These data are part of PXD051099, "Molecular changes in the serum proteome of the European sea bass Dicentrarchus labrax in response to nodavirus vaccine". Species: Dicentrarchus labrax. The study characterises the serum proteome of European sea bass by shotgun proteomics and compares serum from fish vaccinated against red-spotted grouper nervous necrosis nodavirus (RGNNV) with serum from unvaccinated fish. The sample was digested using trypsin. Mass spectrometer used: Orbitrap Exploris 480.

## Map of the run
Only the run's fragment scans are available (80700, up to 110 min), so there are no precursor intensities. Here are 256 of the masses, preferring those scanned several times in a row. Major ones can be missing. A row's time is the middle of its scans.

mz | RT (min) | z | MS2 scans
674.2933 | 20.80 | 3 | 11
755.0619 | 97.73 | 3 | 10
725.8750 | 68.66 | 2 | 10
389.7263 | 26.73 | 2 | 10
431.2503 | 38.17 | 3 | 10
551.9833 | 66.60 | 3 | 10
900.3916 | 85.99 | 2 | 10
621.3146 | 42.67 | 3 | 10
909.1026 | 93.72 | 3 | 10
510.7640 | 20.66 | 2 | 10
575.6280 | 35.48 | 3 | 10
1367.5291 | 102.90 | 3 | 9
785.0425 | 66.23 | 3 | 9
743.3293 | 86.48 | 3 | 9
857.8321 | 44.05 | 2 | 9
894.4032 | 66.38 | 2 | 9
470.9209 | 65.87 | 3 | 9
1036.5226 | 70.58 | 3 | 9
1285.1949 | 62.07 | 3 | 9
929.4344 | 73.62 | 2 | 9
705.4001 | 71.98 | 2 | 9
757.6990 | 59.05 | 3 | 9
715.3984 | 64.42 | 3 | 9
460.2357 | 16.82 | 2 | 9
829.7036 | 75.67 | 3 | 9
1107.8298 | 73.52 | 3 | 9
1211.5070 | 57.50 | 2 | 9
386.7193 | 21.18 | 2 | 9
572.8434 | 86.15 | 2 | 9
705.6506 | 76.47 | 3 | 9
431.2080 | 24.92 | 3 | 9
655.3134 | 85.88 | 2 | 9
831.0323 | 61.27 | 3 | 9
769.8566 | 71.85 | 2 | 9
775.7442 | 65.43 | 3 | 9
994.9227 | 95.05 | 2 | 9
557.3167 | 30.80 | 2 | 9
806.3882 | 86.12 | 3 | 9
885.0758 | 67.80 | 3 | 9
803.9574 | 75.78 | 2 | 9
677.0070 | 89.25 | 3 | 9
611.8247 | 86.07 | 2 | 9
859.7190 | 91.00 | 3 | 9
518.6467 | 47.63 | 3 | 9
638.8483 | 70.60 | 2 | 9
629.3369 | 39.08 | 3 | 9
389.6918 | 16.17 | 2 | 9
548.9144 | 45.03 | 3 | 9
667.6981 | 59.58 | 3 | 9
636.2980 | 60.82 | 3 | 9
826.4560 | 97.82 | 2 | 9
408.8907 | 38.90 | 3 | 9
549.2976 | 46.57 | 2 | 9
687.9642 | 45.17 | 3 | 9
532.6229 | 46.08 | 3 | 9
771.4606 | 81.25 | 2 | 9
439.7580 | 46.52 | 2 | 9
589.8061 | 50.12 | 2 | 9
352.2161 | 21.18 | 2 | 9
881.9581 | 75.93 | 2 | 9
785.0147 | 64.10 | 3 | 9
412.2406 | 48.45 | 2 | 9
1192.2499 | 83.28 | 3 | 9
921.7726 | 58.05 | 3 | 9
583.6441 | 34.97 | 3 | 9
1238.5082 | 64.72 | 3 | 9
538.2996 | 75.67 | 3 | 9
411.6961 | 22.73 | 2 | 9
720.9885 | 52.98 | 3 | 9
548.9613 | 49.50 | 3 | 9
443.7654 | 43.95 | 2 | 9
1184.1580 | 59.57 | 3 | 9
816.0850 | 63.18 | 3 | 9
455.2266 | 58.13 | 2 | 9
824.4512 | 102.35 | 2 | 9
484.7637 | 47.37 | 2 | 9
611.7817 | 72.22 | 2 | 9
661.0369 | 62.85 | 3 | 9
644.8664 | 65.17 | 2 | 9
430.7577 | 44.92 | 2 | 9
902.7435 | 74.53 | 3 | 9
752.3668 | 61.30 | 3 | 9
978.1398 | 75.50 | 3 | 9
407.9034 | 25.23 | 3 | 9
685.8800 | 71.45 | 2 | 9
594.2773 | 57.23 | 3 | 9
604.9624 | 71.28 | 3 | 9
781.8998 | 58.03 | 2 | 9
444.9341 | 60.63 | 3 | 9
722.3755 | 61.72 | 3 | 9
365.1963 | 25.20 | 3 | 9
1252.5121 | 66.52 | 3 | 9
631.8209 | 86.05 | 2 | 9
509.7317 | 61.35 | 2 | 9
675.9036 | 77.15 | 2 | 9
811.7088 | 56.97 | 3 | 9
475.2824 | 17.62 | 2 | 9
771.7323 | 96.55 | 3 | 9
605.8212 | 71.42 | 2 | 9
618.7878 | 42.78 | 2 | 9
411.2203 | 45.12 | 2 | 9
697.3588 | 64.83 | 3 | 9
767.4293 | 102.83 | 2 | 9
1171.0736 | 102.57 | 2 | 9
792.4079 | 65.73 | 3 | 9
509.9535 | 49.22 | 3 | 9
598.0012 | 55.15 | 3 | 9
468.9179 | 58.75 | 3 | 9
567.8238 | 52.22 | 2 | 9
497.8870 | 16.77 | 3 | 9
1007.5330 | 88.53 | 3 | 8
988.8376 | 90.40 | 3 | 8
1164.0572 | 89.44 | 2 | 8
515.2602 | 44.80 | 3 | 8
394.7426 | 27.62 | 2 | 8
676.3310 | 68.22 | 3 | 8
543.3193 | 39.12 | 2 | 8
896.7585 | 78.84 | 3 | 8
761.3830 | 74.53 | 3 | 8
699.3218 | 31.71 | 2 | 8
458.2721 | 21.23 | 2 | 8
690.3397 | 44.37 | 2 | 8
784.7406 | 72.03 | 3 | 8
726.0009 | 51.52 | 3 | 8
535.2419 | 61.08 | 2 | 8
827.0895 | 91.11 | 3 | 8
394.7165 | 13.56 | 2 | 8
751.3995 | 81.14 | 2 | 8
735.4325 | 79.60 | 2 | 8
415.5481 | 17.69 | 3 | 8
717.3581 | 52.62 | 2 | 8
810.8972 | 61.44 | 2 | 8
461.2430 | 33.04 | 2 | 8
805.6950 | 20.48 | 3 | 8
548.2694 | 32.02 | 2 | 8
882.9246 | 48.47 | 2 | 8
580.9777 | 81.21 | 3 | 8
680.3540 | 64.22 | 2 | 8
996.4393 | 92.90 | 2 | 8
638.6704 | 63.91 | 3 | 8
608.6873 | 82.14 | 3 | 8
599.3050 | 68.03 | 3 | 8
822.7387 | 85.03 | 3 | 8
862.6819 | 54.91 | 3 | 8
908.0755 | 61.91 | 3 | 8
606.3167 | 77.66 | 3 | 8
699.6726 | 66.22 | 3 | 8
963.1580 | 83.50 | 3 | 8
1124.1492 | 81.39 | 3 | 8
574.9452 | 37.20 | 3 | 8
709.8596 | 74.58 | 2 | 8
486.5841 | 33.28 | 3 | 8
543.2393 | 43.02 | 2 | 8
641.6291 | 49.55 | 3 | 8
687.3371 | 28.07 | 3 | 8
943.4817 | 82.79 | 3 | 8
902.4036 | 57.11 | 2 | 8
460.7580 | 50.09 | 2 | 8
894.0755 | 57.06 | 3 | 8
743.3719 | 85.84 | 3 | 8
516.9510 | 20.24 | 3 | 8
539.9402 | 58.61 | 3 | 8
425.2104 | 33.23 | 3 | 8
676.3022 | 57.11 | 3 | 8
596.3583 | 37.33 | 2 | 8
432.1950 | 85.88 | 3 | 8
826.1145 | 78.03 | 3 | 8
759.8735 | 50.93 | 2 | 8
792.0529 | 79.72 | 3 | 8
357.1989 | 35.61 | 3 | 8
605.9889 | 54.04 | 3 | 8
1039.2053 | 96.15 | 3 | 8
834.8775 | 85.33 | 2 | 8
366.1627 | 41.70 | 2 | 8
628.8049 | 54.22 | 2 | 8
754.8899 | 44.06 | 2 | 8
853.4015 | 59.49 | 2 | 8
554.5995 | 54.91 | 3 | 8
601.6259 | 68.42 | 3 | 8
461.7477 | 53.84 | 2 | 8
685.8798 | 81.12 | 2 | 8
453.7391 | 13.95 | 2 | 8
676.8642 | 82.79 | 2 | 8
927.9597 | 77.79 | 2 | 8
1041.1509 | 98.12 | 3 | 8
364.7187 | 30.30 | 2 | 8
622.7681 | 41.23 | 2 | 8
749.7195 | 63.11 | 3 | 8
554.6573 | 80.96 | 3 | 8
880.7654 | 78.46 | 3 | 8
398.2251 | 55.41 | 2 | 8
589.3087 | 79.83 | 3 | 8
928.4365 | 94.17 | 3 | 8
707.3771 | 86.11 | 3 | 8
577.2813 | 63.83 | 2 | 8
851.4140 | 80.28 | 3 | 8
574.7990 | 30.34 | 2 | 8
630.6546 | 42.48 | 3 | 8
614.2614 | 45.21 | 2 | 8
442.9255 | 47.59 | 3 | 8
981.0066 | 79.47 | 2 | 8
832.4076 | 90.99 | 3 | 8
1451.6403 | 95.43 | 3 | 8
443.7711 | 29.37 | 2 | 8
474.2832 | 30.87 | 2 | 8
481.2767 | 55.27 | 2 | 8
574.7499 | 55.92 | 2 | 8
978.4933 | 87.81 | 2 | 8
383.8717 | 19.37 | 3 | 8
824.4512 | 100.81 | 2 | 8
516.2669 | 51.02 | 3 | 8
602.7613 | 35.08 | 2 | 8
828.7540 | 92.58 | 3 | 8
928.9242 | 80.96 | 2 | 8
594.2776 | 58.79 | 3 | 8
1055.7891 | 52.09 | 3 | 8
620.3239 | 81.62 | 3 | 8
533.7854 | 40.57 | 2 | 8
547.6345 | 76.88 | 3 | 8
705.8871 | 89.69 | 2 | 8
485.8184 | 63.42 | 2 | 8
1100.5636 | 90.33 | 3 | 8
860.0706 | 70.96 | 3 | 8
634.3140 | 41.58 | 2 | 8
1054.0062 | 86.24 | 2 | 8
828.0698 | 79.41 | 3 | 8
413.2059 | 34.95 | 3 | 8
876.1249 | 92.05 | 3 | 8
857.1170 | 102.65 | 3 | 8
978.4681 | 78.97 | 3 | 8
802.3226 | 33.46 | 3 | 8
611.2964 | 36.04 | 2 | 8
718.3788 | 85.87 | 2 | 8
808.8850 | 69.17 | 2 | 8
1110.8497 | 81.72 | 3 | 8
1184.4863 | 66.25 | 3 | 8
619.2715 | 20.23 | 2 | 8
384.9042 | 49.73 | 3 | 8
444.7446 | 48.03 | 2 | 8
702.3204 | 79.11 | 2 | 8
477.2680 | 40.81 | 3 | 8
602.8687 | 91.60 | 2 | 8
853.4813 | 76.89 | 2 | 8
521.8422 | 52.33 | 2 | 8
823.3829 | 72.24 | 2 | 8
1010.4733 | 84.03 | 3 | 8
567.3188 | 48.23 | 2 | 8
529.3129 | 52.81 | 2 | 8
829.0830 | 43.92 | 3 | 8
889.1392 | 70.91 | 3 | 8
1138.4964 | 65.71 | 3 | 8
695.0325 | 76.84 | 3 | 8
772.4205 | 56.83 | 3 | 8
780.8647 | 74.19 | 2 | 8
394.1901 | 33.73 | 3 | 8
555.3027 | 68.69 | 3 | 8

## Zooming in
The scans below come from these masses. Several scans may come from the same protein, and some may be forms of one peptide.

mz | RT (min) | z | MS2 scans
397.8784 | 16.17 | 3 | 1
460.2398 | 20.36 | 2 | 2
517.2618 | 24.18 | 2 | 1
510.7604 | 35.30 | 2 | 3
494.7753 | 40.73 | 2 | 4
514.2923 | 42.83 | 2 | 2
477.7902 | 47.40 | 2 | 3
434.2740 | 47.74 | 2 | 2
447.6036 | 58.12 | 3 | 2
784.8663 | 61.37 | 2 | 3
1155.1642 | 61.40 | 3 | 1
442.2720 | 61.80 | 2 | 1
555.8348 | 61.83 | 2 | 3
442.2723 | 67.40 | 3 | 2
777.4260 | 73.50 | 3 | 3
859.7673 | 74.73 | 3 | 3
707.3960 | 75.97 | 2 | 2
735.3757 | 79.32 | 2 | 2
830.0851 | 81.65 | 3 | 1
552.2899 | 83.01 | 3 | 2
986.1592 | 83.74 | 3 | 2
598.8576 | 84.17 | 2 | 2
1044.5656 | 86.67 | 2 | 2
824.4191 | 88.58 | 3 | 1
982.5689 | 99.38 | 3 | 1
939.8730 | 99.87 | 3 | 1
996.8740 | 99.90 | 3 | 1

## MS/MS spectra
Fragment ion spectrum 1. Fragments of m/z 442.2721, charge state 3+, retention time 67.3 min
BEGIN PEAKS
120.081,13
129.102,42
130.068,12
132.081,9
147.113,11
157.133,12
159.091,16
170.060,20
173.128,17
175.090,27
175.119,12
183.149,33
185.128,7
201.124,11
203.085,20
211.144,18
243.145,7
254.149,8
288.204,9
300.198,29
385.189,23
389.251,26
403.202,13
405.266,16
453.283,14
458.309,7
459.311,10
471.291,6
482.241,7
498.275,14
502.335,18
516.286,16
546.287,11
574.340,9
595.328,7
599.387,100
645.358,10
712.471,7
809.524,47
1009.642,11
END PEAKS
Fragment annotation:
| m/z | ion |
|---|---|
| 147.113 | y(1)+ +K |
| 389.251 | y(4)+ +GGK |
| 502.335 | y(5)+ +L |
| 599.387 | y(6)+ +P |
| 300.198 | y(6)++ |
| 712.471 | y(7)+ +L |
| 809.524 | y(8)+ +P |
| 405.266 | y(8)++ |
| 1009.642 | y(10)+ +SL |
| 203.085 | b(2)+ +MA |
| 403.202 | b(4)+ +IS |
| 516.286 | b(5)+ +L |
| 129.102 | y(1)-H2O+ |
| 385.189 | b(4)-H2O+ |
| 498.275 | b(5)-H2O+ |
| 595.328 | b(6)-H2O+ |
| 175.090 | a(2)+ |
| 157.133 | int AI-CO |
| 173.128 | int IS-CO |
| 183.149 | int LP-CO |
| 185.128 | int AI |
| 201.124 | int IS |
| 211.144 | int LP |
| 243.145 | int GGK |
| 453.283 | int PLGGK |
Interpretation: MAISLPLPLGGKK (prob. 0.99)
Source protein: Apolipoprotein Ba (apoba, A0A8C4DSJ0)

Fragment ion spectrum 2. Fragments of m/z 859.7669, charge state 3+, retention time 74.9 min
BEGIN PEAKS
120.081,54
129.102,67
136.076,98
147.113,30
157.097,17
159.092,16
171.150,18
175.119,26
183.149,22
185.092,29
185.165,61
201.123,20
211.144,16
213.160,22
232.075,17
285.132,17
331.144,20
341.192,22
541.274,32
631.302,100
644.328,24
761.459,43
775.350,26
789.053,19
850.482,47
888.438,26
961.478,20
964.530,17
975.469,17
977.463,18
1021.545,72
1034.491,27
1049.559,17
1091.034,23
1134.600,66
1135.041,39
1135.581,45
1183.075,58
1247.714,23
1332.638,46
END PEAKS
Fragment annotation:
| m/z | ion |
|---|---|
| 147.113 | y(1)+ +K |
| 761.459 | y(7)+ |
| 1049.559 | y(9)+ +C(cam)Q |
| 1034.491 | y(18)++ |
| 1091.034 | y(19)++ +L |
| 1183.075 | y(21)++ +PS |
| 789.053 | y(21)+++ |
| 213.160 | b(2)+ +IV |
| 129.102 | y(1)-H2O+ |
| 185.165 | a(2)+ |
| 120.081 | imm F |
Interpretation: IVPSLVEDRTDSTDC(cam)QPLFSGLK (prob. 0.90)
Source protein: Apolipoprotein Ba (apoba, A0A8C4DSJ0)
Apparently also in the isolation window: HFATFGNLSTNAAILGNPLVAEHGK (3+, m/z 860.45): y(3)+ 341.192, y(5)+ 541.274, y(8)+ 850.482, b(8)+ 888.438, y(9)+ 964.530, b(9)+ 975.469, y(10)+ 1021.545, y(12)+ 1247.714, b(13)+ 1332.638

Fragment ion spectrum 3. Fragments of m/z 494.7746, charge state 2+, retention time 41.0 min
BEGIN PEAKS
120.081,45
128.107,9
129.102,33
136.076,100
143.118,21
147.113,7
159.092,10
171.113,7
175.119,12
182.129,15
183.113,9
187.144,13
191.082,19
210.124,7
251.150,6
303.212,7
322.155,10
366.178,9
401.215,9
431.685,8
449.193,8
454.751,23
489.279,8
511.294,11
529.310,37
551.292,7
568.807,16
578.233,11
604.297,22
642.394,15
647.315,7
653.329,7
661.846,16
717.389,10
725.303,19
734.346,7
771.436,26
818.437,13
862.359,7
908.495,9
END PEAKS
Fragment annotation:
| m/z | ion |
|---|---|
| 175.119 | y(1)+ +R |
| 489.279 | y(4)+ +VTN |
| 717.389 | y(6)+ +ID |
| 818.437 | y(7)+ +T |
| 171.113 | b(2)+ +GI |
| 143.118 | a(2)+ |
Interpretation: GITIDVTNR (prob. 0.99)
Source protein: Apolipoprotein Ba (apoba, A0A8C4DSJ0)

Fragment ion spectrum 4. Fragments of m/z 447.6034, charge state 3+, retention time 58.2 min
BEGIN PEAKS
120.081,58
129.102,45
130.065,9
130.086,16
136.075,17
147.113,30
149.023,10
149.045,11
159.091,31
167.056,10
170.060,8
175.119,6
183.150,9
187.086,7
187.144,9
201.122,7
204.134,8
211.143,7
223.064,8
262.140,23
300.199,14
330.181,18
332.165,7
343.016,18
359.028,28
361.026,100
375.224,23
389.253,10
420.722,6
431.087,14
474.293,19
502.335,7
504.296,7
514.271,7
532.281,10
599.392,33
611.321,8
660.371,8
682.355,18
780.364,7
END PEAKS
Compared with scan 1, this peptide measures about 15.99 Da heavier. Recurring here: that scan's y(1)+, y(4)+, y(5)+, y(6)+ and y(6)++. Moved by the same mass: scan 1's b(5)+ to 532.281.
Fragment annotation:
| m/z | ion |
|---|---|
| 147.113 | y(1)+ +K |
| 389.253 | y(4)+ +GGK |
| 502.335 | y(5)+ +L |
| 599.392 | y(6)+ +P |
| 300.199 | y(6)++ |
| 332.165 | b(3)+ +M(ox)AI |
| 532.281 | b(5)+ +SL |
| 129.102 | y(1)-H2O+ |
| 130.086 | y(1)-NH3+ |
| 514.271 | b(5)-H2O+ |
| 611.321 | b(6)-H2O+ |
Interpretation: M(ox)AISLPLPLGGKK (prob. 0.99)
Source protein: Apolipoprotein Ba (apoba, A0A8C4DSJ0)

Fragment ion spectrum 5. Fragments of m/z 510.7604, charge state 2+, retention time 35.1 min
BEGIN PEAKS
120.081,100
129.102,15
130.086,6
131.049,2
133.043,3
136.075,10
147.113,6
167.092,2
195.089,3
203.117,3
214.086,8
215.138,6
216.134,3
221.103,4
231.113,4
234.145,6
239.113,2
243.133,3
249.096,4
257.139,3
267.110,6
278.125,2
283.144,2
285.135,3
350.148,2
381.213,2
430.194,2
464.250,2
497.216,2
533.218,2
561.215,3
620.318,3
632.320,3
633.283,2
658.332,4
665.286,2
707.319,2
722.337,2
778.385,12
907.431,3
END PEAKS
Fragment annotation:
| m/z | ion |
|---|---|
| 620.318 | y(6)+ |
| 778.385 | y(8)+ +GT |
| 907.431 | y(9)+ +E |
| 243.133 | b(2)+ +LE |
| 215.138 | a(2)+ |
Interpretation: LEGTGMLSGR (prob. 0.90)
Source protein: Apolipoprotein Ba (apoba, A0A8C4DSJ0)

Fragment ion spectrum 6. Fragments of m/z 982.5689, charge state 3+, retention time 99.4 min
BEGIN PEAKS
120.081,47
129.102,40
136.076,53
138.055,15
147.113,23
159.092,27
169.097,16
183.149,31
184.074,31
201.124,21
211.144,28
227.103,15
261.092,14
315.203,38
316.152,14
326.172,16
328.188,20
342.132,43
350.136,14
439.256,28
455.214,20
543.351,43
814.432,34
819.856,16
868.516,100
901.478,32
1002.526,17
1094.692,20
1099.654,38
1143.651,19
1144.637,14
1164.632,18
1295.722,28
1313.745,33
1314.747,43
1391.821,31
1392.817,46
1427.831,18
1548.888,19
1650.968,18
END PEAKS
Fragment annotation:
| m/z | ion |
|---|---|
| 147.113 | y(1)+ +K |
| 315.203 | y(3)+ +PA |
| 1099.654 | y(10)+ |
| 814.432 | b(7)+ |
| 1295.722 | b(12)+ |
| 129.102 | y(1)-H2O+ |
| 201.124 | y(2)-NH3+ |
| 1164.632 | b(11)-H2O+ |
| 326.172 | int DLP |
| 439.256 | int PLID |
| 136.076 | imm Y |
Interpretation: KTDELNIPALSIPLIDLPQIGLYIPAK (prob. 0.60)
Source protein: Apolipoprotein Ba (apoba, A0A8C4DSJ0), if the peptide is right

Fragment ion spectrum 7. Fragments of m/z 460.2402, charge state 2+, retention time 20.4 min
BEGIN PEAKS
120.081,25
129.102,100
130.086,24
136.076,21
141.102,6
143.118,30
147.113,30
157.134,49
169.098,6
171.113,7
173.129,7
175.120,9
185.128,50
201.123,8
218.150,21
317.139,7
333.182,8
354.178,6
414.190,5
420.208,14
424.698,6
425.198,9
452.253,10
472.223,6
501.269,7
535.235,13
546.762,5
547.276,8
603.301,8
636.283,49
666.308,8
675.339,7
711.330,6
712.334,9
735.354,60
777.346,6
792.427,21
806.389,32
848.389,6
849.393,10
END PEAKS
Fragment annotation:
| m/z | ion |
|---|---|
| 147.113 | y(1)+ +K |
| 218.150 | y(2)+ +A |
| 420.208 | y(4)+ +SD |
| 535.235 | y(5)+ +D |
| 636.283 | y(6)+ +T |
| 735.354 | y(7)+ +V |
| 806.389 | y(8)+ +A |
| 185.128 | b(2)+ +LA |
| 129.102 | y(1)-H2O+ |
| 130.086 | y(1)-NH3+ |
| 201.123 | y(2)-NH3+ |
| 157.134 | a(2)+ |
| 143.118 | int AV-CO |
| 171.113 | int AV |
Interpretation: LAVTDSDAK (prob. 0.99)
Source protein: Apolipoprotein Ba (apoba, A0A8C4DSJ0)

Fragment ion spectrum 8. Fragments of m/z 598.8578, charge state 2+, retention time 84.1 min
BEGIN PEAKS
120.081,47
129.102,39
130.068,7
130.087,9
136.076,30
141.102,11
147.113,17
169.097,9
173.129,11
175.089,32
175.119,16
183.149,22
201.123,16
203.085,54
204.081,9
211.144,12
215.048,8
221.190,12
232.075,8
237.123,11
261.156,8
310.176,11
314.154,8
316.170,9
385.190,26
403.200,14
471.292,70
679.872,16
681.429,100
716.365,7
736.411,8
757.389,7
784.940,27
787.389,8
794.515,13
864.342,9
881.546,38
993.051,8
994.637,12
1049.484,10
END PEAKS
Against scan 1, the neutral mass is about 128.09 Da lighter. Recurring here: that scan's b(2)+, b(4)+ and y(1)+. Shifted by that mass: scan 1's y(4)+ to 261.156 (y(3)+ here), y(6)+ to 471.292 (y(5)+ here), y(8)+ to 681.429 (y(7)+ here), y(10)+ to 881.546 (y(9)+ here).
Fragment annotation:
| m/z | ion |
|---|---|
| 147.113 | y(1)+ +K |
| 261.156 | y(3)+ +GG |
| 471.292 | y(5)+ +PL |
| 681.429 | y(7)+ +PL |
| 794.515 | y(8)+ +L |
| 881.546 | y(9)+ +S |
| 994.637 | y(10)+ +I |
| 203.085 | b(2)+ +MA |
| 316.170 | b(3)+ +I |
| 403.200 | b(4)+ +S |
| 129.102 | y(1)-H2O+ |
| 130.087 | y(1)-NH3+ |
| 385.190 | b(4)-H2O+ |
| 175.089 | a(2)+ |
| 173.129 | int IS-CO |
| 183.149 | int LP-CO |
| 201.123 | int IS |
| 211.144 | int LP |
Interpretation: MAISLPLPLGGK (prob. 0.99)
Source protein: Apolipoprotein Ba (apoba, A0A8C4DSJ0)

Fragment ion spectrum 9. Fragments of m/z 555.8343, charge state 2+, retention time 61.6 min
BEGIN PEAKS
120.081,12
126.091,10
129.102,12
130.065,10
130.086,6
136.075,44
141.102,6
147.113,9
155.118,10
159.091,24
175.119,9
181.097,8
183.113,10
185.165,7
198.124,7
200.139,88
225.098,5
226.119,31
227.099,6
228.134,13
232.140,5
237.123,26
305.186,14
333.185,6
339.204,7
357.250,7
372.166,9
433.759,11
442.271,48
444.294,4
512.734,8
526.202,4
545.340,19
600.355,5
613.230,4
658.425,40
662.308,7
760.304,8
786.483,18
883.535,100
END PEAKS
Fragment annotation:
| m/z | ion |
|---|---|
| 175.119 | y(1)+ +R |
| 232.140 | y(2)+ +G |
| 444.294 | y(4)+ +LV |
| 545.340 | y(5)+ +T |
| 658.425 | y(6)+ +L |
| 786.483 | y(7)+ +Q |
| 883.535 | y(8)+ +P |
| 442.271 | y(8)++ |
| 228.134 | b(2)+ +NI |
| 433.759 | y(8)-NH3++ |
| 200.139 | a(2)+ |
| 198.124 | int PQ-CO |
| 226.119 | int PQ |
| 339.204 | int IPQ |
Interpretation: NIPQLTLVGR (prob. 0.99)
Source protein: Apolipoprotein Ba (apoba, A0A8C4DSJ0)

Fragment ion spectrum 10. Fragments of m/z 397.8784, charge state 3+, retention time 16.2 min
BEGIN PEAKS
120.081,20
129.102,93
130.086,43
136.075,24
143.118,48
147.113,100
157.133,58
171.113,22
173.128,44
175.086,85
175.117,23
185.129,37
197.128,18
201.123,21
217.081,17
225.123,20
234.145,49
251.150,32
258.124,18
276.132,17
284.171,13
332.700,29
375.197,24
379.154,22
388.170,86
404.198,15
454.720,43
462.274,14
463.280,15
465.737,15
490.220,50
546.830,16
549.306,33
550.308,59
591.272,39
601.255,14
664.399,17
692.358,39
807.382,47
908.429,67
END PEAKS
Relative to scan 7, the neutral mass is about 272.15 Da heavier. The peaks in common include that scan's b(2)+ and y(1)+. Moved by the same mass: that scan's y(4)+ to 692.358 (y(7)+ here), y(5)+ to 807.382 (y(8)+ here), y(6)+ to 908.429 (y(9)+ here).
Fragment annotation:
| m/z | ion |
|---|---|
| 147.113 | y(1)+ +K |
| 234.145 | y(2)+ +S |
| 692.358 | y(7)+ |
| 807.382 | y(8)+ +D |
| 404.198 | y(8)++ |
| 908.429 | y(9)+ +T |
| 454.720 | y(9)++ |
| 185.129 | b(2)+ +LA |
| 129.102 | y(1)-H2O+ |
| 130.086 | y(1)-NH3+ |
| 157.133 | a(2)+ |
Interpretation: LAVTDSDAKGSK (prob. 0.99)
Source protein: Apolipoprotein Ba (apoba, A0A8C4DSJ0)

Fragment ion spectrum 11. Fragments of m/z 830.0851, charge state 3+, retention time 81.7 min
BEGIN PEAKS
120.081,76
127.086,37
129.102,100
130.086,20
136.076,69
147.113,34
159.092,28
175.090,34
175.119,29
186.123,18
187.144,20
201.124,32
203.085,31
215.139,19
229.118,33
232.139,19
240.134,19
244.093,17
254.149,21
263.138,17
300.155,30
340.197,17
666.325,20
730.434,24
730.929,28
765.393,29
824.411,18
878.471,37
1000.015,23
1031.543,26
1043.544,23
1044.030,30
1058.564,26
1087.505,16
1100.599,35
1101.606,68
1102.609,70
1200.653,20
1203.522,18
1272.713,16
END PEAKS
Fragment annotation:
| m/z | ion |
|---|---|
| 175.119 | y(1)+ +R |
| 232.139 | y(2)+ +G |
| 1000.015 | y(18)++ |
| 1043.544 | y(19)++ +S |
| 203.085 | b(2)+ +AM |
| 1100.599 | y(11)-CH4SO+ |
| 175.090 | a(2)+ |
| 300.155 | int LEG |
| 120.081 | imm F |
| 136.076 | imm Y |
| 1101.606 | y(11)-CH4SO+ isotope |
| 1102.609 | y(11)-CH4SO+ 2nd isotope |
Interpretation: AMAQSPFNLLSYKLEGTGM(ox)LSGR selected as M+1 (prob. 0.35)
Source protein: Apolipoprotein Ba (apoba, A0A8C4DSJ0), if the peptide is right

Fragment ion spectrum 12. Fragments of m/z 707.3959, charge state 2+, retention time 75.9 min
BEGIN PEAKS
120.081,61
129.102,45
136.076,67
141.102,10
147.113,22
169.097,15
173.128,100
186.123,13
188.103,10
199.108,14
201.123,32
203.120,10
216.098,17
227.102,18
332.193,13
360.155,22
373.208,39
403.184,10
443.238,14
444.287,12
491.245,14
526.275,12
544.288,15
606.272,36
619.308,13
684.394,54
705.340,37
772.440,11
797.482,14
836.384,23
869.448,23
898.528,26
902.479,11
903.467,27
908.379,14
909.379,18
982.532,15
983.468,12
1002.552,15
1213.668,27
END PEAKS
Fragment annotation:
| m/z | ion |
|---|---|
| 147.113 | y(1)+ +K |
| 373.208 | y(3)+ +PE |
| 684.394 | y(6)+ +PTL |
| 797.482 | y(7)+ +L |
| 898.528 | y(8)+ +T |
| 1213.668 | y(11)+ +SDL |
| 201.123 | b(2)+ +SI |
| 403.184 | b(4)+ +SD |
| 129.102 | y(1)-H2O+ |
| 173.128 | a(2)+ |
Interpretation: SISDLTLPTLPEK (prob. 0.99)
Source protein: Apolipoprotein Ba (apoba, A0A8C4DSJ0)

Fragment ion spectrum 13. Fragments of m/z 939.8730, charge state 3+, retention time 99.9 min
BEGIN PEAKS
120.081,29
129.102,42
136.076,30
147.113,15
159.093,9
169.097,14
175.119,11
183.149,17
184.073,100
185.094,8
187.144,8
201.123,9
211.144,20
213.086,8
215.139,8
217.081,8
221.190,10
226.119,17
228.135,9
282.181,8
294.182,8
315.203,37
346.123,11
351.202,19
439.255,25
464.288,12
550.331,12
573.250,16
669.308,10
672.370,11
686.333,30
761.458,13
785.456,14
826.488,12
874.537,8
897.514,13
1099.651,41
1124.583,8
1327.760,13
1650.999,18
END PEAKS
Fragment annotation:
| m/z | ion |
|---|---|
| 147.113 | y(1)+ +K |
| 315.203 | y(3)+ +PA |
| 761.458 | y(7)+ |
| 874.537 | y(8)+ +I |
| 1099.651 | y(10)+ +PQ |
| 550.331 | y(10)++ |
| 1327.760 | y(12)+ +DL |
| 1650.999 | y(15)+ +PLI |
| 217.081 | b(2)+ +TD |
| 346.123 | b(3)+ +E |
| 573.250 | b(5)+ +LN |
| 686.333 | b(6)+ +I |
| 129.102 | y(1)-H2O+ |
| 201.123 | y(2)-NH3+ |
| 669.308 | b(6)-NH3+ |
| 282.181 | int IPA |
| 439.255 | int PLID |
| 672.370 | int PQIGLY |
| 136.076 | imm Y |
Interpretation: TDELNIPALSIPLIDLPQIGLYIPAK (prob. 0.90)
Source protein: Apolipoprotein Ba (apoba, A0A8C4DSJ0)

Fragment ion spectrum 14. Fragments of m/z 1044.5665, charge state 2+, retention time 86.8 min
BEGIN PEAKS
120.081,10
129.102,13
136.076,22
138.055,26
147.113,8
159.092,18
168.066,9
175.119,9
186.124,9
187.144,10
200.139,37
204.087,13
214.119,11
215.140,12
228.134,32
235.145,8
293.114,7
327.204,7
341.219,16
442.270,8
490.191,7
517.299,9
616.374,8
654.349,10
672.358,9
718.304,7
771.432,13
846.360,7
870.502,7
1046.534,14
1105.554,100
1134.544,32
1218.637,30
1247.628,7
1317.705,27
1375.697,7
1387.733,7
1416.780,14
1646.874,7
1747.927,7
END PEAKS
Fragment annotation:
| m/z | ion |
|---|---|
| 147.113 | y(1)+ +K |
| 517.299 | y(5)+ |
| 616.374 | y(6)+ +V |
| 1105.554 | y(10)+ |
| 1218.637 | y(11)+ +I |
| 1317.705 | y(12)+ +V |
| 1416.780 | y(13)+ +V |
| 1646.874 | y(15)+ +TE |
| 1747.927 | y(16)+ +T |
| 228.134 | b(2)+ +NI |
| 341.219 | b(3)+ +L |
| 442.270 | b(4)+ +T |
| 672.358 | b(6)+ +TE |
| 771.432 | b(7)+ +V |
| 870.502 | b(8)+ +V |
| 129.102 | y(1)-H2O+ |
| 654.349 | b(6)-H2O+ |
| 200.139 | a(2)+ |
| 187.144 | int LT-CO |
| 215.140 | int LT |
| 490.191 | int PNYD |
| 718.304 | int PNYDVE |
| 136.076 | imm Y |
Interpretation: NILTTEVVIPNYDVEAGIK (prob. 0.99)
Source protein: Apolipoprotein Ba (apoba, A0A8C4DSJ0)

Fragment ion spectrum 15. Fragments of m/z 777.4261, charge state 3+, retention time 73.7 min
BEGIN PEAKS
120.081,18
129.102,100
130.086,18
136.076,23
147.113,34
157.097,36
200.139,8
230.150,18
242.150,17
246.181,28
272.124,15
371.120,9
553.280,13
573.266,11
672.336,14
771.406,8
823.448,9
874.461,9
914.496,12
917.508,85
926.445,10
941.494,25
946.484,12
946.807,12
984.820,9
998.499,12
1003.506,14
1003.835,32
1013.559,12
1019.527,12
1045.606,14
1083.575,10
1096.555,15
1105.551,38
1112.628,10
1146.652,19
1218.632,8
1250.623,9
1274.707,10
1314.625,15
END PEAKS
Compared with scan 14, the neutral mass is about 242.14 Da heavier. Recurring here: that scan's y(1)+, y(10)+ and y(11)+. Shifted by that mass: scan 14's b(6)+ to 914.496 (b(8)+ here), b(7)+ to 1013.559 (b(9)+ here), b(8)+ to 1112.628 (b(10)+ here).
Fragment annotation:
| m/z | ion |
|---|---|
| 147.113 | y(1)+ +K |
| 1105.551 | y(10)+ |
| 553.280 | y(10)++ |
| 1218.632 | y(11)+ +I |
| 874.461 | y(16)++ |
| 914.496 | b(8)+ |
| 1013.559 | b(9)+ +V |
| 1112.628 | b(10)+ +V |
| 129.102 | y(1)-H2O+ |
| 130.086 | y(1)-NH3+ |
| 1083.575 | b(20)-H2O++ |
| 242.150 | int AGI |
| 136.076 | imm Y |
Interpretation: NKNILTTEVVIPNYDVEAGIK (prob. 0.90)
Source protein: Apolipoprotein Ba (apoba, A0A8C4DSJ0)

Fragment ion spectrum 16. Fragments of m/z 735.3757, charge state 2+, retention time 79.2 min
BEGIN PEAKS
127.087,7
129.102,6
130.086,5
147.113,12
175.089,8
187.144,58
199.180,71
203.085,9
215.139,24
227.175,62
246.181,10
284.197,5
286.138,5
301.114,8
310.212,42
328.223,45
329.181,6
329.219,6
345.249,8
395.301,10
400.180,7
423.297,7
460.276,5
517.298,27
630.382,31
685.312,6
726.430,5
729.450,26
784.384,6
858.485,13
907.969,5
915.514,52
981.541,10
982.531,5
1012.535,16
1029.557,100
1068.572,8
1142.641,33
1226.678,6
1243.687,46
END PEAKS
Fragment annotation:
| m/z | ion |
|---|---|
| 147.113 | y(1)+ +K |
| 981.541 | y(8)+ |
| 1068.572 | y(9)+ +S |
| 203.085 | b(2)+ +AM |
| 129.102 | y(1)-H2O+ |
| 130.086 | y(1)-NH3+ |
| 175.089 | a(2)+ |
Interpretation: AMAQSPFNLLSYK (prob. 0.90)
Source protein: Apolipoprotein Ba (apoba, A0A8C4DSJ0)
Apparently also in the isolation window: LLTINGEVLGDVVK (2+, m/z 735.43): b(2)+ 227.175, y(2)+ 246.181, b(3)+ 328.223, y(3)+ 345.249, y(4)+ 460.276, y(5)+ 517.298, y(6)+ 630.382, y(7)+ 729.450, y(9)+ 915.514, y(10)+ 1029.557, y(11)+ 1142.641, y(12)+ 1243.687

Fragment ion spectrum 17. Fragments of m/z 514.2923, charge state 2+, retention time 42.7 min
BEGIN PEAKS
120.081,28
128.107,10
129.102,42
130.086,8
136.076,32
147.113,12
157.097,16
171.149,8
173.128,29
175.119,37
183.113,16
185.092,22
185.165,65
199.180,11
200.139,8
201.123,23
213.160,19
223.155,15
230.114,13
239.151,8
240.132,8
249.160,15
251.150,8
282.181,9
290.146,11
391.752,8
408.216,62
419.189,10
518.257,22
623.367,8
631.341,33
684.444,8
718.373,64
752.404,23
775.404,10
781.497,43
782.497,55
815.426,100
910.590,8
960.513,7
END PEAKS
Fragment annotation:
| m/z | ion |
|---|---|
| 175.119 | y(1)+ +R |
| 290.146 | y(2)+ +D |
| 419.189 | y(3)+ +E |
| 518.257 | y(4)+ +V |
| 631.341 | y(5)+ +L |
| 718.373 | y(6)+ +S |
| 815.426 | y(7)+ +P |
| 408.216 | y(7)++ |
| 213.160 | b(2)+ +IV |
| 185.165 | a(2)+ |
| 157.097 | int PS-CO |
| 173.128 | int SL-CO |
| 183.113 | int SL-H2O |
| 185.092 | int PS |
| 201.123 | int SL |
Interpretation: IVPSLVEDR (prob. 0.99)
Source protein: Apolipoprotein Ba (apoba, A0A8C4DSJ0)

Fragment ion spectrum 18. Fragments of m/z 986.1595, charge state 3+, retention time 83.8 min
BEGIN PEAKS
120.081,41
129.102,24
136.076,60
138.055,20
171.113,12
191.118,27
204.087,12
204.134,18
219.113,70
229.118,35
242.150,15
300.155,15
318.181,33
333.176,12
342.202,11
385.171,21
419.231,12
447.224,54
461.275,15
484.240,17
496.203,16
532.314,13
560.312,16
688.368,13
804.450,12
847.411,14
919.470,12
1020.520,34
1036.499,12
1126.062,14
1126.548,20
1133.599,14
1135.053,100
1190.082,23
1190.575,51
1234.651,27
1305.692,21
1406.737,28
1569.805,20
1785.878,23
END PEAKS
Fragment annotation:
| m/z | ion |
|---|---|
| 204.134 | y(2)+ +GK |
| 333.176 | y(3)+ +E |
| 461.275 | y(4)+ +K |
| 804.450 | y(7)+ +ETL |
| 919.470 | y(8)+ +D |
| 1020.520 | y(9)+ +T |
| 1133.599 | y(10)+ +I |
| 1234.651 | y(11)+ +T |
| 1305.692 | y(12)+ +A |
| 1406.737 | y(13)+ +T |
| 1569.805 | y(14)+ +Y |
| 1785.878 | y(16)+ +SE |
| 1135.053 | y(21)++ |
| 219.113 | b(2)+ +FA |
| 318.181 | b(3)+ +V |
| 447.224 | b(4)+ +E |
| 560.312 | b(5)+ +I |
| 688.368 | b(6)+ +Q |
| 129.102 | y(1)-H2O+ |
| 1126.062 | y(21)-H2O++ |
| 1126.548 | y(21)-NH3++ |
| 1190.082 | y(22)-H2O++ |
| 1190.575 | y(22)-NH3++ |
| 191.118 | a(2)+ |
| 419.231 | a(4)+ |
| 532.314 | a(5)+ |
| 171.113 | int AV |
| 229.118 | int VE |
| 242.150 | int IQ |
| 300.155 | int AVE |
| 342.202 | int VEI |
| 385.171 | int PTGE |
| 484.240 | int PTGEV |
| 120.081 | imm F |
| 136.076 | imm Y |
Interpretation: FAVEIQPTGEVSEYTATITDETLKEGK (prob. 0.99)
Source protein: Apolipoprotein Ba (apoba, A0A8C4DSJ0)

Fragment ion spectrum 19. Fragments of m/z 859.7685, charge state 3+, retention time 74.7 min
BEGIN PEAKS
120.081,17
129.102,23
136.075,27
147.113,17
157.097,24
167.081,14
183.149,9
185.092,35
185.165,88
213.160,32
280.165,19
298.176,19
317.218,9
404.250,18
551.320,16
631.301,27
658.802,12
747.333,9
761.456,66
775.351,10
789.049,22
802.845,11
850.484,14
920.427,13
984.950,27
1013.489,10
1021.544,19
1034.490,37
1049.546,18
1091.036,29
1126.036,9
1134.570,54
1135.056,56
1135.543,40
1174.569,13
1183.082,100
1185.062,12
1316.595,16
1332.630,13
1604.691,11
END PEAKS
The same precursor as scan 2 and at about the same time. Recurring here: scan 2's b(2)+, y(1)+, y(7)+, y(9)+, y(18)++, y(19)++, y(21)++ and y(21)+++.
Fragment annotation:
| m/z | ion |
|---|---|
| 147.113 | y(1)+ +K |
| 317.218 | y(3)+ +GL |
| 404.250 | y(4)+ +S |
| 551.320 | y(5)+ +F |
| 761.456 | y(7)+ +PL |
| 1049.546 | y(9)+ +C(cam)Q |
| 920.427 | y(16)++ |
| 984.950 | y(17)++ +E |
| 1034.490 | y(18)++ +V |
| 1091.036 | y(19)++ +L |
| 1183.082 | y(21)++ +PS |
| 789.049 | y(21)+++ |
| 213.160 | b(2)+ +IV |
| 129.102 | y(1)-H2O+ |
| 1126.036 | y(20)-NH3++ |
| 1174.569 | y(21)-NH3++ |
| 185.165 | a(2)+ |
| 157.097 | int PS-CO |
| 167.081 | int PS-H2O |
| 185.092 | int PS |
| 280.165 | int PSL-H2O |
| 298.176 | int PSL |
| 120.081 | imm F |
Interpretation: IVPSLVEDRTDSTDC(cam)QPLFSGLK (prob. 0.99)
Source protein: Apolipoprotein Ba (apoba, A0A8C4DSJ0)

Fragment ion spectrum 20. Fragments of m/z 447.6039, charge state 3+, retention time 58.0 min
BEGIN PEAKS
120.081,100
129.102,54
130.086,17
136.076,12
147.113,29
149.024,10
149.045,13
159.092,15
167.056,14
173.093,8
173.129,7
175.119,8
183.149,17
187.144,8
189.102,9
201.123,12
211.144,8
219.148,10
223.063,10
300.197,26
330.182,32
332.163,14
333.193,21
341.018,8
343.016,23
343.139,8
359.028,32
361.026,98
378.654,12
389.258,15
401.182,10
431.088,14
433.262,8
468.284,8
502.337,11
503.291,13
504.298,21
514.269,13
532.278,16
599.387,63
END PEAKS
Same precursor as scan 4 and at about the same time. Recurring here: that scan's b(3)+, b(5)+, y(1)+, y(5)+, y(6)+ and y(6)++.
Fragment annotation:
| m/z | ion |
|---|---|
| 147.113 | y(1)+ +K |
| 502.337 | y(5)+ |
| 599.387 | y(6)+ +P |
| 300.197 | y(6)++ |
| 332.163 | b(3)+ +M(ox)AI |
| 532.278 | b(5)+ +SL |
| 129.102 | y(1)-H2O+ |
| 130.086 | y(1)-NH3+ |
| 401.182 | b(4)-H2O+ |
| 468.284 | b(5)-CH4SO+ |
| 514.269 | b(5)-H2O+ |
Interpretation: M(ox)AISLPLPLGGKK (prob. 0.99)
Source protein: Apolipoprotein Ba (apoba, A0A8C4DSJ0)

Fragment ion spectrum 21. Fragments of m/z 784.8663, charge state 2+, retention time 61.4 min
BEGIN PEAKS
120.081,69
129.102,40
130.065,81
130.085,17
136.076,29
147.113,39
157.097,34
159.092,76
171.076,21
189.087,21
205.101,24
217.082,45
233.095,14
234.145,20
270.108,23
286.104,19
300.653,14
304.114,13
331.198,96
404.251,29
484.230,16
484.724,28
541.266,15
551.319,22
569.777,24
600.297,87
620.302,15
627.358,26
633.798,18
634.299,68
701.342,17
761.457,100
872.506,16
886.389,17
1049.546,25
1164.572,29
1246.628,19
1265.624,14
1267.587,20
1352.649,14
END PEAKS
Against scan 2, this peptide measures about 1008.56 Da lighter. The peaks in common include that scan's y(1)+, y(7)+ and y(9)+.
Fragment annotation:
| m/z | ion |
|---|---|
| 147.113 | y(1)+ +K |
| 404.251 | y(4)+ +SGL |
| 551.319 | y(5)+ +F |
| 761.457 | y(7)+ +PL |
| 1049.546 | y(9)+ +C(cam)Q |
| 1164.572 | y(10)+ +D |
| 1265.624 | y(11)+ +T |
| 1352.649 | y(12)+ +S |
| 217.082 | b(2)+ +TD |
| 304.114 | b(3)+ +S |
| 129.102 | y(1)-H2O+ |
| 130.085 | y(1)-NH3+ |
| 286.104 | b(3)-H2O+ |
| 189.087 | a(2)+ |
| 120.081 | imm F |
Interpretation: TDSTDC(cam)QPLFSGLK (prob. 0.99)
Source protein: Apolipoprotein Ba (apoba, A0A8C4DSJ0)

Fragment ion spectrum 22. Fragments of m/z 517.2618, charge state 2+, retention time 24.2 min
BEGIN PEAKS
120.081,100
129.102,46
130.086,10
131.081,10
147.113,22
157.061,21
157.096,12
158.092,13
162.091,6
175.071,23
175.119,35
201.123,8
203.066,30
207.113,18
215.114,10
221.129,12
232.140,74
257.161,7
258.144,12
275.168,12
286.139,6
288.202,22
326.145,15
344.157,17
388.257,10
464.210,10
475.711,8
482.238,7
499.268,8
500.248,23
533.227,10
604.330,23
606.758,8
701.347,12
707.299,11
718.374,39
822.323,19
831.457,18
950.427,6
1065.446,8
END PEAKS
Fragment annotation:
| m/z | ion |
|---|---|
| 147.113 | y(1)+ +K |
| 275.168 | y(2)+ +Q |
| 388.257 | y(3)+ +I |
| 604.330 | y(5)+ +SE |
| 718.374 | y(6)+ +N |
| 831.457 | y(7)+ +L |
| 203.066 | b(2)+ +SD |
| 129.102 | y(1)-H2O+ |
| 130.086 | y(1)-NH3+ |
| 257.161 | y(2)-H2O+ |
| 258.144 | y(2)-NH3+ |
| 701.347 | y(6)-NH3+ |
| 175.071 | a(2)+ |
Interpretation: SDLNSEIQK (prob. 0.99)
Source protein: Apolipoprotein Ba (apoba, A0A8C4DSJ0)
Apparently also in the isolation window: FSTFDKDQDSSDR (3+, m/z 516.56): y(1)+ 175.119, y(4)+ 464.210, y(6)+ 707.299, y(7)+ 822.323, y(9)+ 1065.446

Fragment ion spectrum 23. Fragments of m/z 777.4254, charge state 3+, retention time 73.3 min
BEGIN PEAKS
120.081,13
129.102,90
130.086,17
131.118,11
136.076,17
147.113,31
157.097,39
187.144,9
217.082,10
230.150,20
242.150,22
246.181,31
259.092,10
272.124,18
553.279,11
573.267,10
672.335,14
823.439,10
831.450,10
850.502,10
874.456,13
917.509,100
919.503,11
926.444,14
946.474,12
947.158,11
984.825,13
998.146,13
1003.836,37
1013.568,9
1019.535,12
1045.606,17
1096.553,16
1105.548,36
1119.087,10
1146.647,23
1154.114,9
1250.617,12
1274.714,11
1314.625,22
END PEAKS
Same precursor as scan 15 and at about the same time. Shared peaks include scan 15's b(9)+, y(1)+, y(10)+, y(10)++ and y(16)++.
Fragment annotation:
| m/z | ion |
|---|---|
| 147.113 | y(1)+ +K |
| 1105.548 | y(10)+ |
| 553.279 | y(10)++ |
| 874.456 | y(16)++ |
| 1013.568 | b(9)+ |
| 129.102 | y(1)-H2O+ |
| 130.086 | y(1)-NH3+ |
| 136.076 | imm Y |
Interpretation: NKNILTTEVVIPNYDVEAGIK (prob. 0.60)
Source protein: Apolipoprotein Ba (apoba, A0A8C4DSJ0), if the peptide is right

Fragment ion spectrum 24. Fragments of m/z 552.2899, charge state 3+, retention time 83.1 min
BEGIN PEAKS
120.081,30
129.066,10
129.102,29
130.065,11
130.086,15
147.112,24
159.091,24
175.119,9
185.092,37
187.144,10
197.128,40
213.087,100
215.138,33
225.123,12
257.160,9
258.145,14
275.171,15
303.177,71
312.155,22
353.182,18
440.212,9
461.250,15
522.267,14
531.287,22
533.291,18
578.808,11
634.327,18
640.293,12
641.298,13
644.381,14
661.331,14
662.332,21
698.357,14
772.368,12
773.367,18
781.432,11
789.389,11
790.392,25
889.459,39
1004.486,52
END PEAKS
Fragment annotation:
| m/z | ion |
|---|---|
| 175.119 | y(1)+ +R |
| 303.177 | y(2)+ +Q |
| 531.287 | y(4)+ +LD |
| 781.432 | y(6)+ +HI |
| 522.267 | y(8)++ +FD |
| 578.808 | y(9)++ +L |
| 634.327 | y(10)-NH3++ |
| 698.357 | y(11)-NH3++ |
| 225.123 | b(2)-H2O+ |
| 353.182 | b(3)-H2O+ |
| 215.138 | a(2)+ |
| 120.081 | imm F |
Interpretation: ELQQLFDHILDQR (prob. 0.99)
Source protein: Apolipoprotein Ba (apoba, A0A8C4DSJ0)

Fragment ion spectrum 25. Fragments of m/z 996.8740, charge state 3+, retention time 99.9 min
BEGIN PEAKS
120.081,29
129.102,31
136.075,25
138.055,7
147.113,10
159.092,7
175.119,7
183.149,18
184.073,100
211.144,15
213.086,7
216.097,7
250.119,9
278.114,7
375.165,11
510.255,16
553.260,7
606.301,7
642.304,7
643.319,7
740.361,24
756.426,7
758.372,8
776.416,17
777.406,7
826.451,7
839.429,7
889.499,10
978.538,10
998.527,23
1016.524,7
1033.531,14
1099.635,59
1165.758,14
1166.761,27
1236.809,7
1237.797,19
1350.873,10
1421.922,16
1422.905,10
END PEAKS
Fragment annotation:
| m/z | ion |
|---|---|
| 147.113 | y(1)+ +K |
| 776.416 | y(8)+ |
| 889.499 | y(9)+ +L |
| 1099.635 | y(11)+ +PL |
| 978.538 | y(19)++ |
| 278.114 | b(2)+ +NY |
| 375.165 | b(3)+ +P |
| 1033.531 | b(9)+ |
| 129.102 | y(1)-H2O+ |
| 159.092 | y(3)-H2O++ |
| 250.119 | a(2)+ |
| 510.255 | int PPSLD |
| 120.081 | imm F |
| 136.075 | imm Y |
Interpretation: NYPIPSFTIPPSLDFTVPLLGLAEASTK (prob. 0.90)
Source protein: Apolipoprotein Ba (apoba, A0A8C4DSJ0)

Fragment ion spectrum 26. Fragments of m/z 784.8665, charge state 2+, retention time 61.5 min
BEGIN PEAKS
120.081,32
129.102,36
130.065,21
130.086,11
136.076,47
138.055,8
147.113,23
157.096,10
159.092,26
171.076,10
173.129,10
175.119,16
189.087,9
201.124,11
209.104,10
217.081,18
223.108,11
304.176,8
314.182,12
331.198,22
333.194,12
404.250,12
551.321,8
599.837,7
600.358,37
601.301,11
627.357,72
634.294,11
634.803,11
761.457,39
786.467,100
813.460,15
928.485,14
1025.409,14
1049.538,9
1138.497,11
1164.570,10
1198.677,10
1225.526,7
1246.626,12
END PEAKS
Same precursor as scan 21 and at about the same time. Recurring here: that scan's b(2)+, y(1)+, y(4)+, y(5)+, y(7)+, y(9)+ and y(10)+.
Fragment annotation:
| m/z | ion |
|---|---|
| 147.113 | y(1)+ +K |
| 404.250 | y(4)+ +SGL |
| 551.321 | y(5)+ +F |
| 761.457 | y(7)+ +PL |
| 1049.538 | y(9)+ +C(cam)Q |
| 1164.570 | y(10)+ +D |
| 217.081 | b(2)+ +TD |
| 129.102 | y(1)-H2O+ |
| 130.086 | y(1)-NH3+ |
| 189.087 | a(2)+ |
| 120.081 | imm F |
Interpretation: TDSTDC(cam)QPLFSGLK (prob. 0.99)
Source protein: Apolipoprotein Ba (apoba, A0A8C4DSJ0)

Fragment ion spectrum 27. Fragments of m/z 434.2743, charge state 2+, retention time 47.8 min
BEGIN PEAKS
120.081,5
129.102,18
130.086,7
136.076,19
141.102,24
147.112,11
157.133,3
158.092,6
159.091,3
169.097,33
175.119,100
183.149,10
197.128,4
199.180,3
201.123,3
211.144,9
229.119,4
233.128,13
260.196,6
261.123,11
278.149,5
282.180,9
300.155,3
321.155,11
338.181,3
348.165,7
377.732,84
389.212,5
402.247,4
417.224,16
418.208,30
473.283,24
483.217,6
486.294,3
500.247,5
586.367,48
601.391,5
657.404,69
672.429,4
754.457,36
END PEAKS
Fragment annotation:
| m/z | ion |
|---|---|
| 175.119 | y(1)+ +R |
| 402.247 | y(3)+ +NL |
| 473.283 | y(4)+ +A |
| 586.367 | y(5)+ +L |
| 657.404 | y(6)+ +A |
| 754.457 | y(7)+ +P |
| 377.732 | y(7)++ |
| 211.144 | b(2)+ +IP |
| 282.180 | b(3)+ +A |
| 158.092 | y(1)-NH3+ |
| 183.149 | a(2)+ |
| 141.102 | int PA-CO |
| 169.097 | int PA |
Interpretation: IPALANLR (prob. 0.99)
Source protein: Apolipoprotein Ba (apoba, A0A8C4DSJ0)

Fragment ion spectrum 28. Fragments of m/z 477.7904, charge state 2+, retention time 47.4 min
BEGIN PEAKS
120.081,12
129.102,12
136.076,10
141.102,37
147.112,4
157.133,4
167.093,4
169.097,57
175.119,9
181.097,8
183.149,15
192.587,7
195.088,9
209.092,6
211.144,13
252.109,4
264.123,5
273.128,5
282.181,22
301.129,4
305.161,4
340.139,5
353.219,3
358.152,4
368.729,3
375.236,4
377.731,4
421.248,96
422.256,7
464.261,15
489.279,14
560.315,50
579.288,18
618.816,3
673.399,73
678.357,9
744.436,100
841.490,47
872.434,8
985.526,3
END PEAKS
Compared with scan 27, this peptide measures about 87.03 Da heavier. Recurring here: that scan's b(2)+ and b(3)+. Moved by the same mass: that scan's y(3)+ to 489.279 (y(4)+ here), y(4)+ to 560.315 (y(5)+ here), y(5)+ to 673.399 (y(6)+ here), y(6)+ to 744.436 (y(7)+ here), y(7)+ to 841.490 (y(8)+ here).
Fragment annotation:
| m/z | ion |
|---|---|
| 375.236 | y(3)+ +LRS |
| 489.279 | y(4)+ +N |
| 560.315 | y(5)+ +A |
| 673.399 | y(6)+ +L |
| 744.436 | y(7)+ +A |
| 841.490 | y(8)+ +P |
| 421.248 | y(8)++ |
| 211.144 | b(2)+ +IP |
| 282.181 | b(3)+ +A |
| 183.149 | a(2)+ |
| 141.102 | int PA-CO |
| 169.097 | int PA |
| 353.219 | int PALA |
Interpretation: IPALANLRS (prob. 0.99)
Source protein: Apolipoprotein Ba (apoba, A0A8C4DSJ0)

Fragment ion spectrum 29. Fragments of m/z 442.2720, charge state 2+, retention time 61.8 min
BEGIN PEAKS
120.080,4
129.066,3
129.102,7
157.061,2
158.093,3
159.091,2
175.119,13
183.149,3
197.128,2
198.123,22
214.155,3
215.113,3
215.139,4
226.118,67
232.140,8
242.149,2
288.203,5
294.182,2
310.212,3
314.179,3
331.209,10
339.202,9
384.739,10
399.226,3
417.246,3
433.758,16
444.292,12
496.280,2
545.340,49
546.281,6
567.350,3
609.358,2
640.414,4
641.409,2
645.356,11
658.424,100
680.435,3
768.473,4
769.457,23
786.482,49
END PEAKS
Relative to scan 9, this peptide measures about 227.12 Da lighter. The peaks in common include scan 9's y(1)+, y(2)+, y(4)+, y(5)+, y(6)+ and y(7)+.
Fragment annotation:
| m/z | ion |
|---|---|
| 175.119 | y(1)+ +R |
| 232.140 | y(2)+ +G |
| 331.209 | y(3)+ +V |
| 444.292 | y(4)+ +L |
| 545.340 | y(5)+ +T |
| 658.424 | y(6)+ +L |
| 786.482 | y(7)+ +Q |
| 226.118 | b(2)+ +PQ |
| 339.202 | b(3)+ +L |
| 158.093 | y(1)-NH3+ |
| 215.113 | y(2)-NH3+ |
| 314.179 | y(3)-NH3+ |
| 640.414 | y(6)-H2O+ |
| 768.473 | y(7)-H2O+ |
| 769.457 | y(7)-NH3+ |
| 384.739 | y(7)-H2O++ |
| 198.123 | a(2)+ |
| 433.758 | precursor-NH3++ |
| 197.128 | int LT-H2O |
| 214.155 | int QL-CO |
| 215.139 | int LT |
| 242.149 | int QL |
Interpretation: PQLTLVGR (prob. 0.99)
Source protein: Apolipoprotein Ba (apoba, A0A8C4DSJ0)

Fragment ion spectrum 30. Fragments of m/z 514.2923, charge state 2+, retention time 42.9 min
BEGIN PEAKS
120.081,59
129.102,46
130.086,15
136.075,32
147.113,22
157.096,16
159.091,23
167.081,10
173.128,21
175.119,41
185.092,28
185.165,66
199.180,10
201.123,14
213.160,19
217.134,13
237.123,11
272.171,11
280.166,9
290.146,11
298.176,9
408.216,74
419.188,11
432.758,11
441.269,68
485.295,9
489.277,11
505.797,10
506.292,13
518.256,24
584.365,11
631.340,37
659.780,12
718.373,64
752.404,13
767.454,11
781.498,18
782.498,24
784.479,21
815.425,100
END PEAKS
Same precursor as scan 17 and at about the same time. The peaks in common include that scan's y(1)+, y(2)+, y(3)+, y(4)+, y(5)+, y(6)+, y(7)+ and y(7)++.
Fragment annotation:
| m/z | ion |
|---|---|
| 175.119 | y(1)+ +R |
| 290.146 | y(2)+ +D |
| 419.188 | y(3)+ +E |
| 518.256 | y(4)+ +V |
| 631.340 | y(5)+ +L |
| 718.373 | y(6)+ +S |
| 815.425 | y(7)+ +P |
| 408.216 | y(7)++ |
| 213.160 | b(2)+ +IV |
| 185.165 | a(2)+ |
| 157.096 | int PS-CO |
| 167.081 | int PS-H2O |
| 173.128 | int SL-CO |
| 185.092 | int PS |
| 201.123 | int SL |
| 280.166 | int PSL-H2O |
| 298.176 | int PSL |
Interpretation: IVPSLVEDR (prob. 0.99)
Source protein: Apolipoprotein Ba (apoba, A0A8C4DSJ0)

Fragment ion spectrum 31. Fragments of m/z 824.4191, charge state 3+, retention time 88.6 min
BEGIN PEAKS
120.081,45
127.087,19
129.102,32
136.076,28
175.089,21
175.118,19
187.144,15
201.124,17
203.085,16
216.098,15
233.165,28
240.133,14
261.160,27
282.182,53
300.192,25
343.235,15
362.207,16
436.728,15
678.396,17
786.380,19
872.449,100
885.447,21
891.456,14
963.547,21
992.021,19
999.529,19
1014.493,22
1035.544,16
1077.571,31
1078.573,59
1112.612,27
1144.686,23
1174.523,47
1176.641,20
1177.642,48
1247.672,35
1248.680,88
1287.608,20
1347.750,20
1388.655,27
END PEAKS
Fragment annotation:
| m/z | ion |
|---|---|
| 175.118 | y(1)+ +R |
| 992.021 | y(18)++ |
| 1035.544 | y(19)++ +S |
| 203.085 | b(2)+ +AM |
| 175.089 | a(2)+ |
| 120.081 | imm F |
| 136.076 | imm Y |
Interpretation: AMAQSPFNLLSYKLEGTGMLSGR (prob. 0.60)
Source protein: Apolipoprotein Ba (apoba, A0A8C4DSJ0), if the peptide is right
Apparently also in the isolation window: FLTLC(cam)EVEVYGYR (2+, m/z 824.90): b(2)+ 261.160, b(3)+ 362.207, y(6)+ 786.380, y(7)+ 885.447, y(8)+ 1014.493, y(9)+ 1174.523, y(10)+ 1287.608, y(11)+ 1388.655

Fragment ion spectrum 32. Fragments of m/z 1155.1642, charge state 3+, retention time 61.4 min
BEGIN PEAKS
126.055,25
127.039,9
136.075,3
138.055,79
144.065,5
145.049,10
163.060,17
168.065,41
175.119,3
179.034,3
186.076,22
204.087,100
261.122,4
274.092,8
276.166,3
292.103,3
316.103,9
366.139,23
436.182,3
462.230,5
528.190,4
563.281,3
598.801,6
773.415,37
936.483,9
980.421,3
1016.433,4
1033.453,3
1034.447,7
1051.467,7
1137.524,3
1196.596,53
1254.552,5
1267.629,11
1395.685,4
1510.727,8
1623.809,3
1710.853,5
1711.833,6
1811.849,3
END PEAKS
Fragment annotation: no ion series assigned
Interpretation: none found

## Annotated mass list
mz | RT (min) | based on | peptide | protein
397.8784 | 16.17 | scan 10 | LAVTDSDAKGSK | apoba
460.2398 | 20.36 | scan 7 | LAVTDSDAK | apoba
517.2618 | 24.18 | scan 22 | SDLNSEIQK | apoba
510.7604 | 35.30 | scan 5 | LEGTGMLSGR | apoba
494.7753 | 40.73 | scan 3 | GITIDVTNR | apoba
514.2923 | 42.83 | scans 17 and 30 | IVPSLVEDR | apoba
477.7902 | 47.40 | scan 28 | IPALANLRS | apoba
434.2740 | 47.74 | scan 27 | IPALANLR | apoba
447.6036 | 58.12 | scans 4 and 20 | M(ox)AISLPLPLGGKK | apoba
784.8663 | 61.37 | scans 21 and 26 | TDSTDC(cam)QPLFSGLK | apoba
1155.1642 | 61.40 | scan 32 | unknown | -
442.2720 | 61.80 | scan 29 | PQLTLVGR | apoba
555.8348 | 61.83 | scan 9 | NIPQLTLVGR | apoba
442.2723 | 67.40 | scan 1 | MAISLPLPLGGKK | apoba
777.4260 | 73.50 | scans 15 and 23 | NKNILTTEVVIPNYDVEAGIK | apoba
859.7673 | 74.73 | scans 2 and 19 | IVPSLVEDRTDSTDC(cam)QPLFSGLK | apoba
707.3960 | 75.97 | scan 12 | SISDLTLPTLPEK | apoba
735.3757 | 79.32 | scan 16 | AMAQSPFNLLSYK | apoba
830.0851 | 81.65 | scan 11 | AMAQSPFNLLSYKLEGTGM(ox)LSGR selected as M+1 (only a guess) | apoba, if the peptide is right
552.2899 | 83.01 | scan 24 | ELQQLFDHILDQR | apoba
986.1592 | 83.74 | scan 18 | FAVEIQPTGEVSEYTATITDETLKEGK | apoba
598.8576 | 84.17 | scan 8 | MAISLPLPLGGK | apoba
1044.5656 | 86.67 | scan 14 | NILTTEVVIPNYDVEAGIK | apoba
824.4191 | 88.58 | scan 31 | AMAQSPFNLLSYKLEGTGMLSGR (uncertain) | apoba, if the peptide is right
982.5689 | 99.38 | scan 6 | KTDELNIPALSIPLIDLPQIGLYIPAK (uncertain) | apoba, if the peptide is right
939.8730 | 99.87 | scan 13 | TDELNIPALSIPLIDLPQIGLYIPAK | apoba
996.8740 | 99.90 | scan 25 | NYPIPSFTIPPSLDFTVPLLGLAEASTK | apoba

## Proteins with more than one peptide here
- Scans 1, 2, 3, 4, 5, 7, 8, 9, 10, 12, 13, 14, 15, 16, 17, 18, 19, 20, 21, 22, 24, 25, 26, 27, 28, 29 and 30: 22 peptides of Apolipoprotein Ba (apoba, A0A8C4DSJ0). These scans cover residues 939-961, 988-1014, 1046-1078, 1081-1099, 1169-1177, 1188-1200, 1230-1238, 1241-1253, 1271-1337 and 1367-1389 of its 4412 residues. Scans 6, 11, 23 and 31 may belong here too.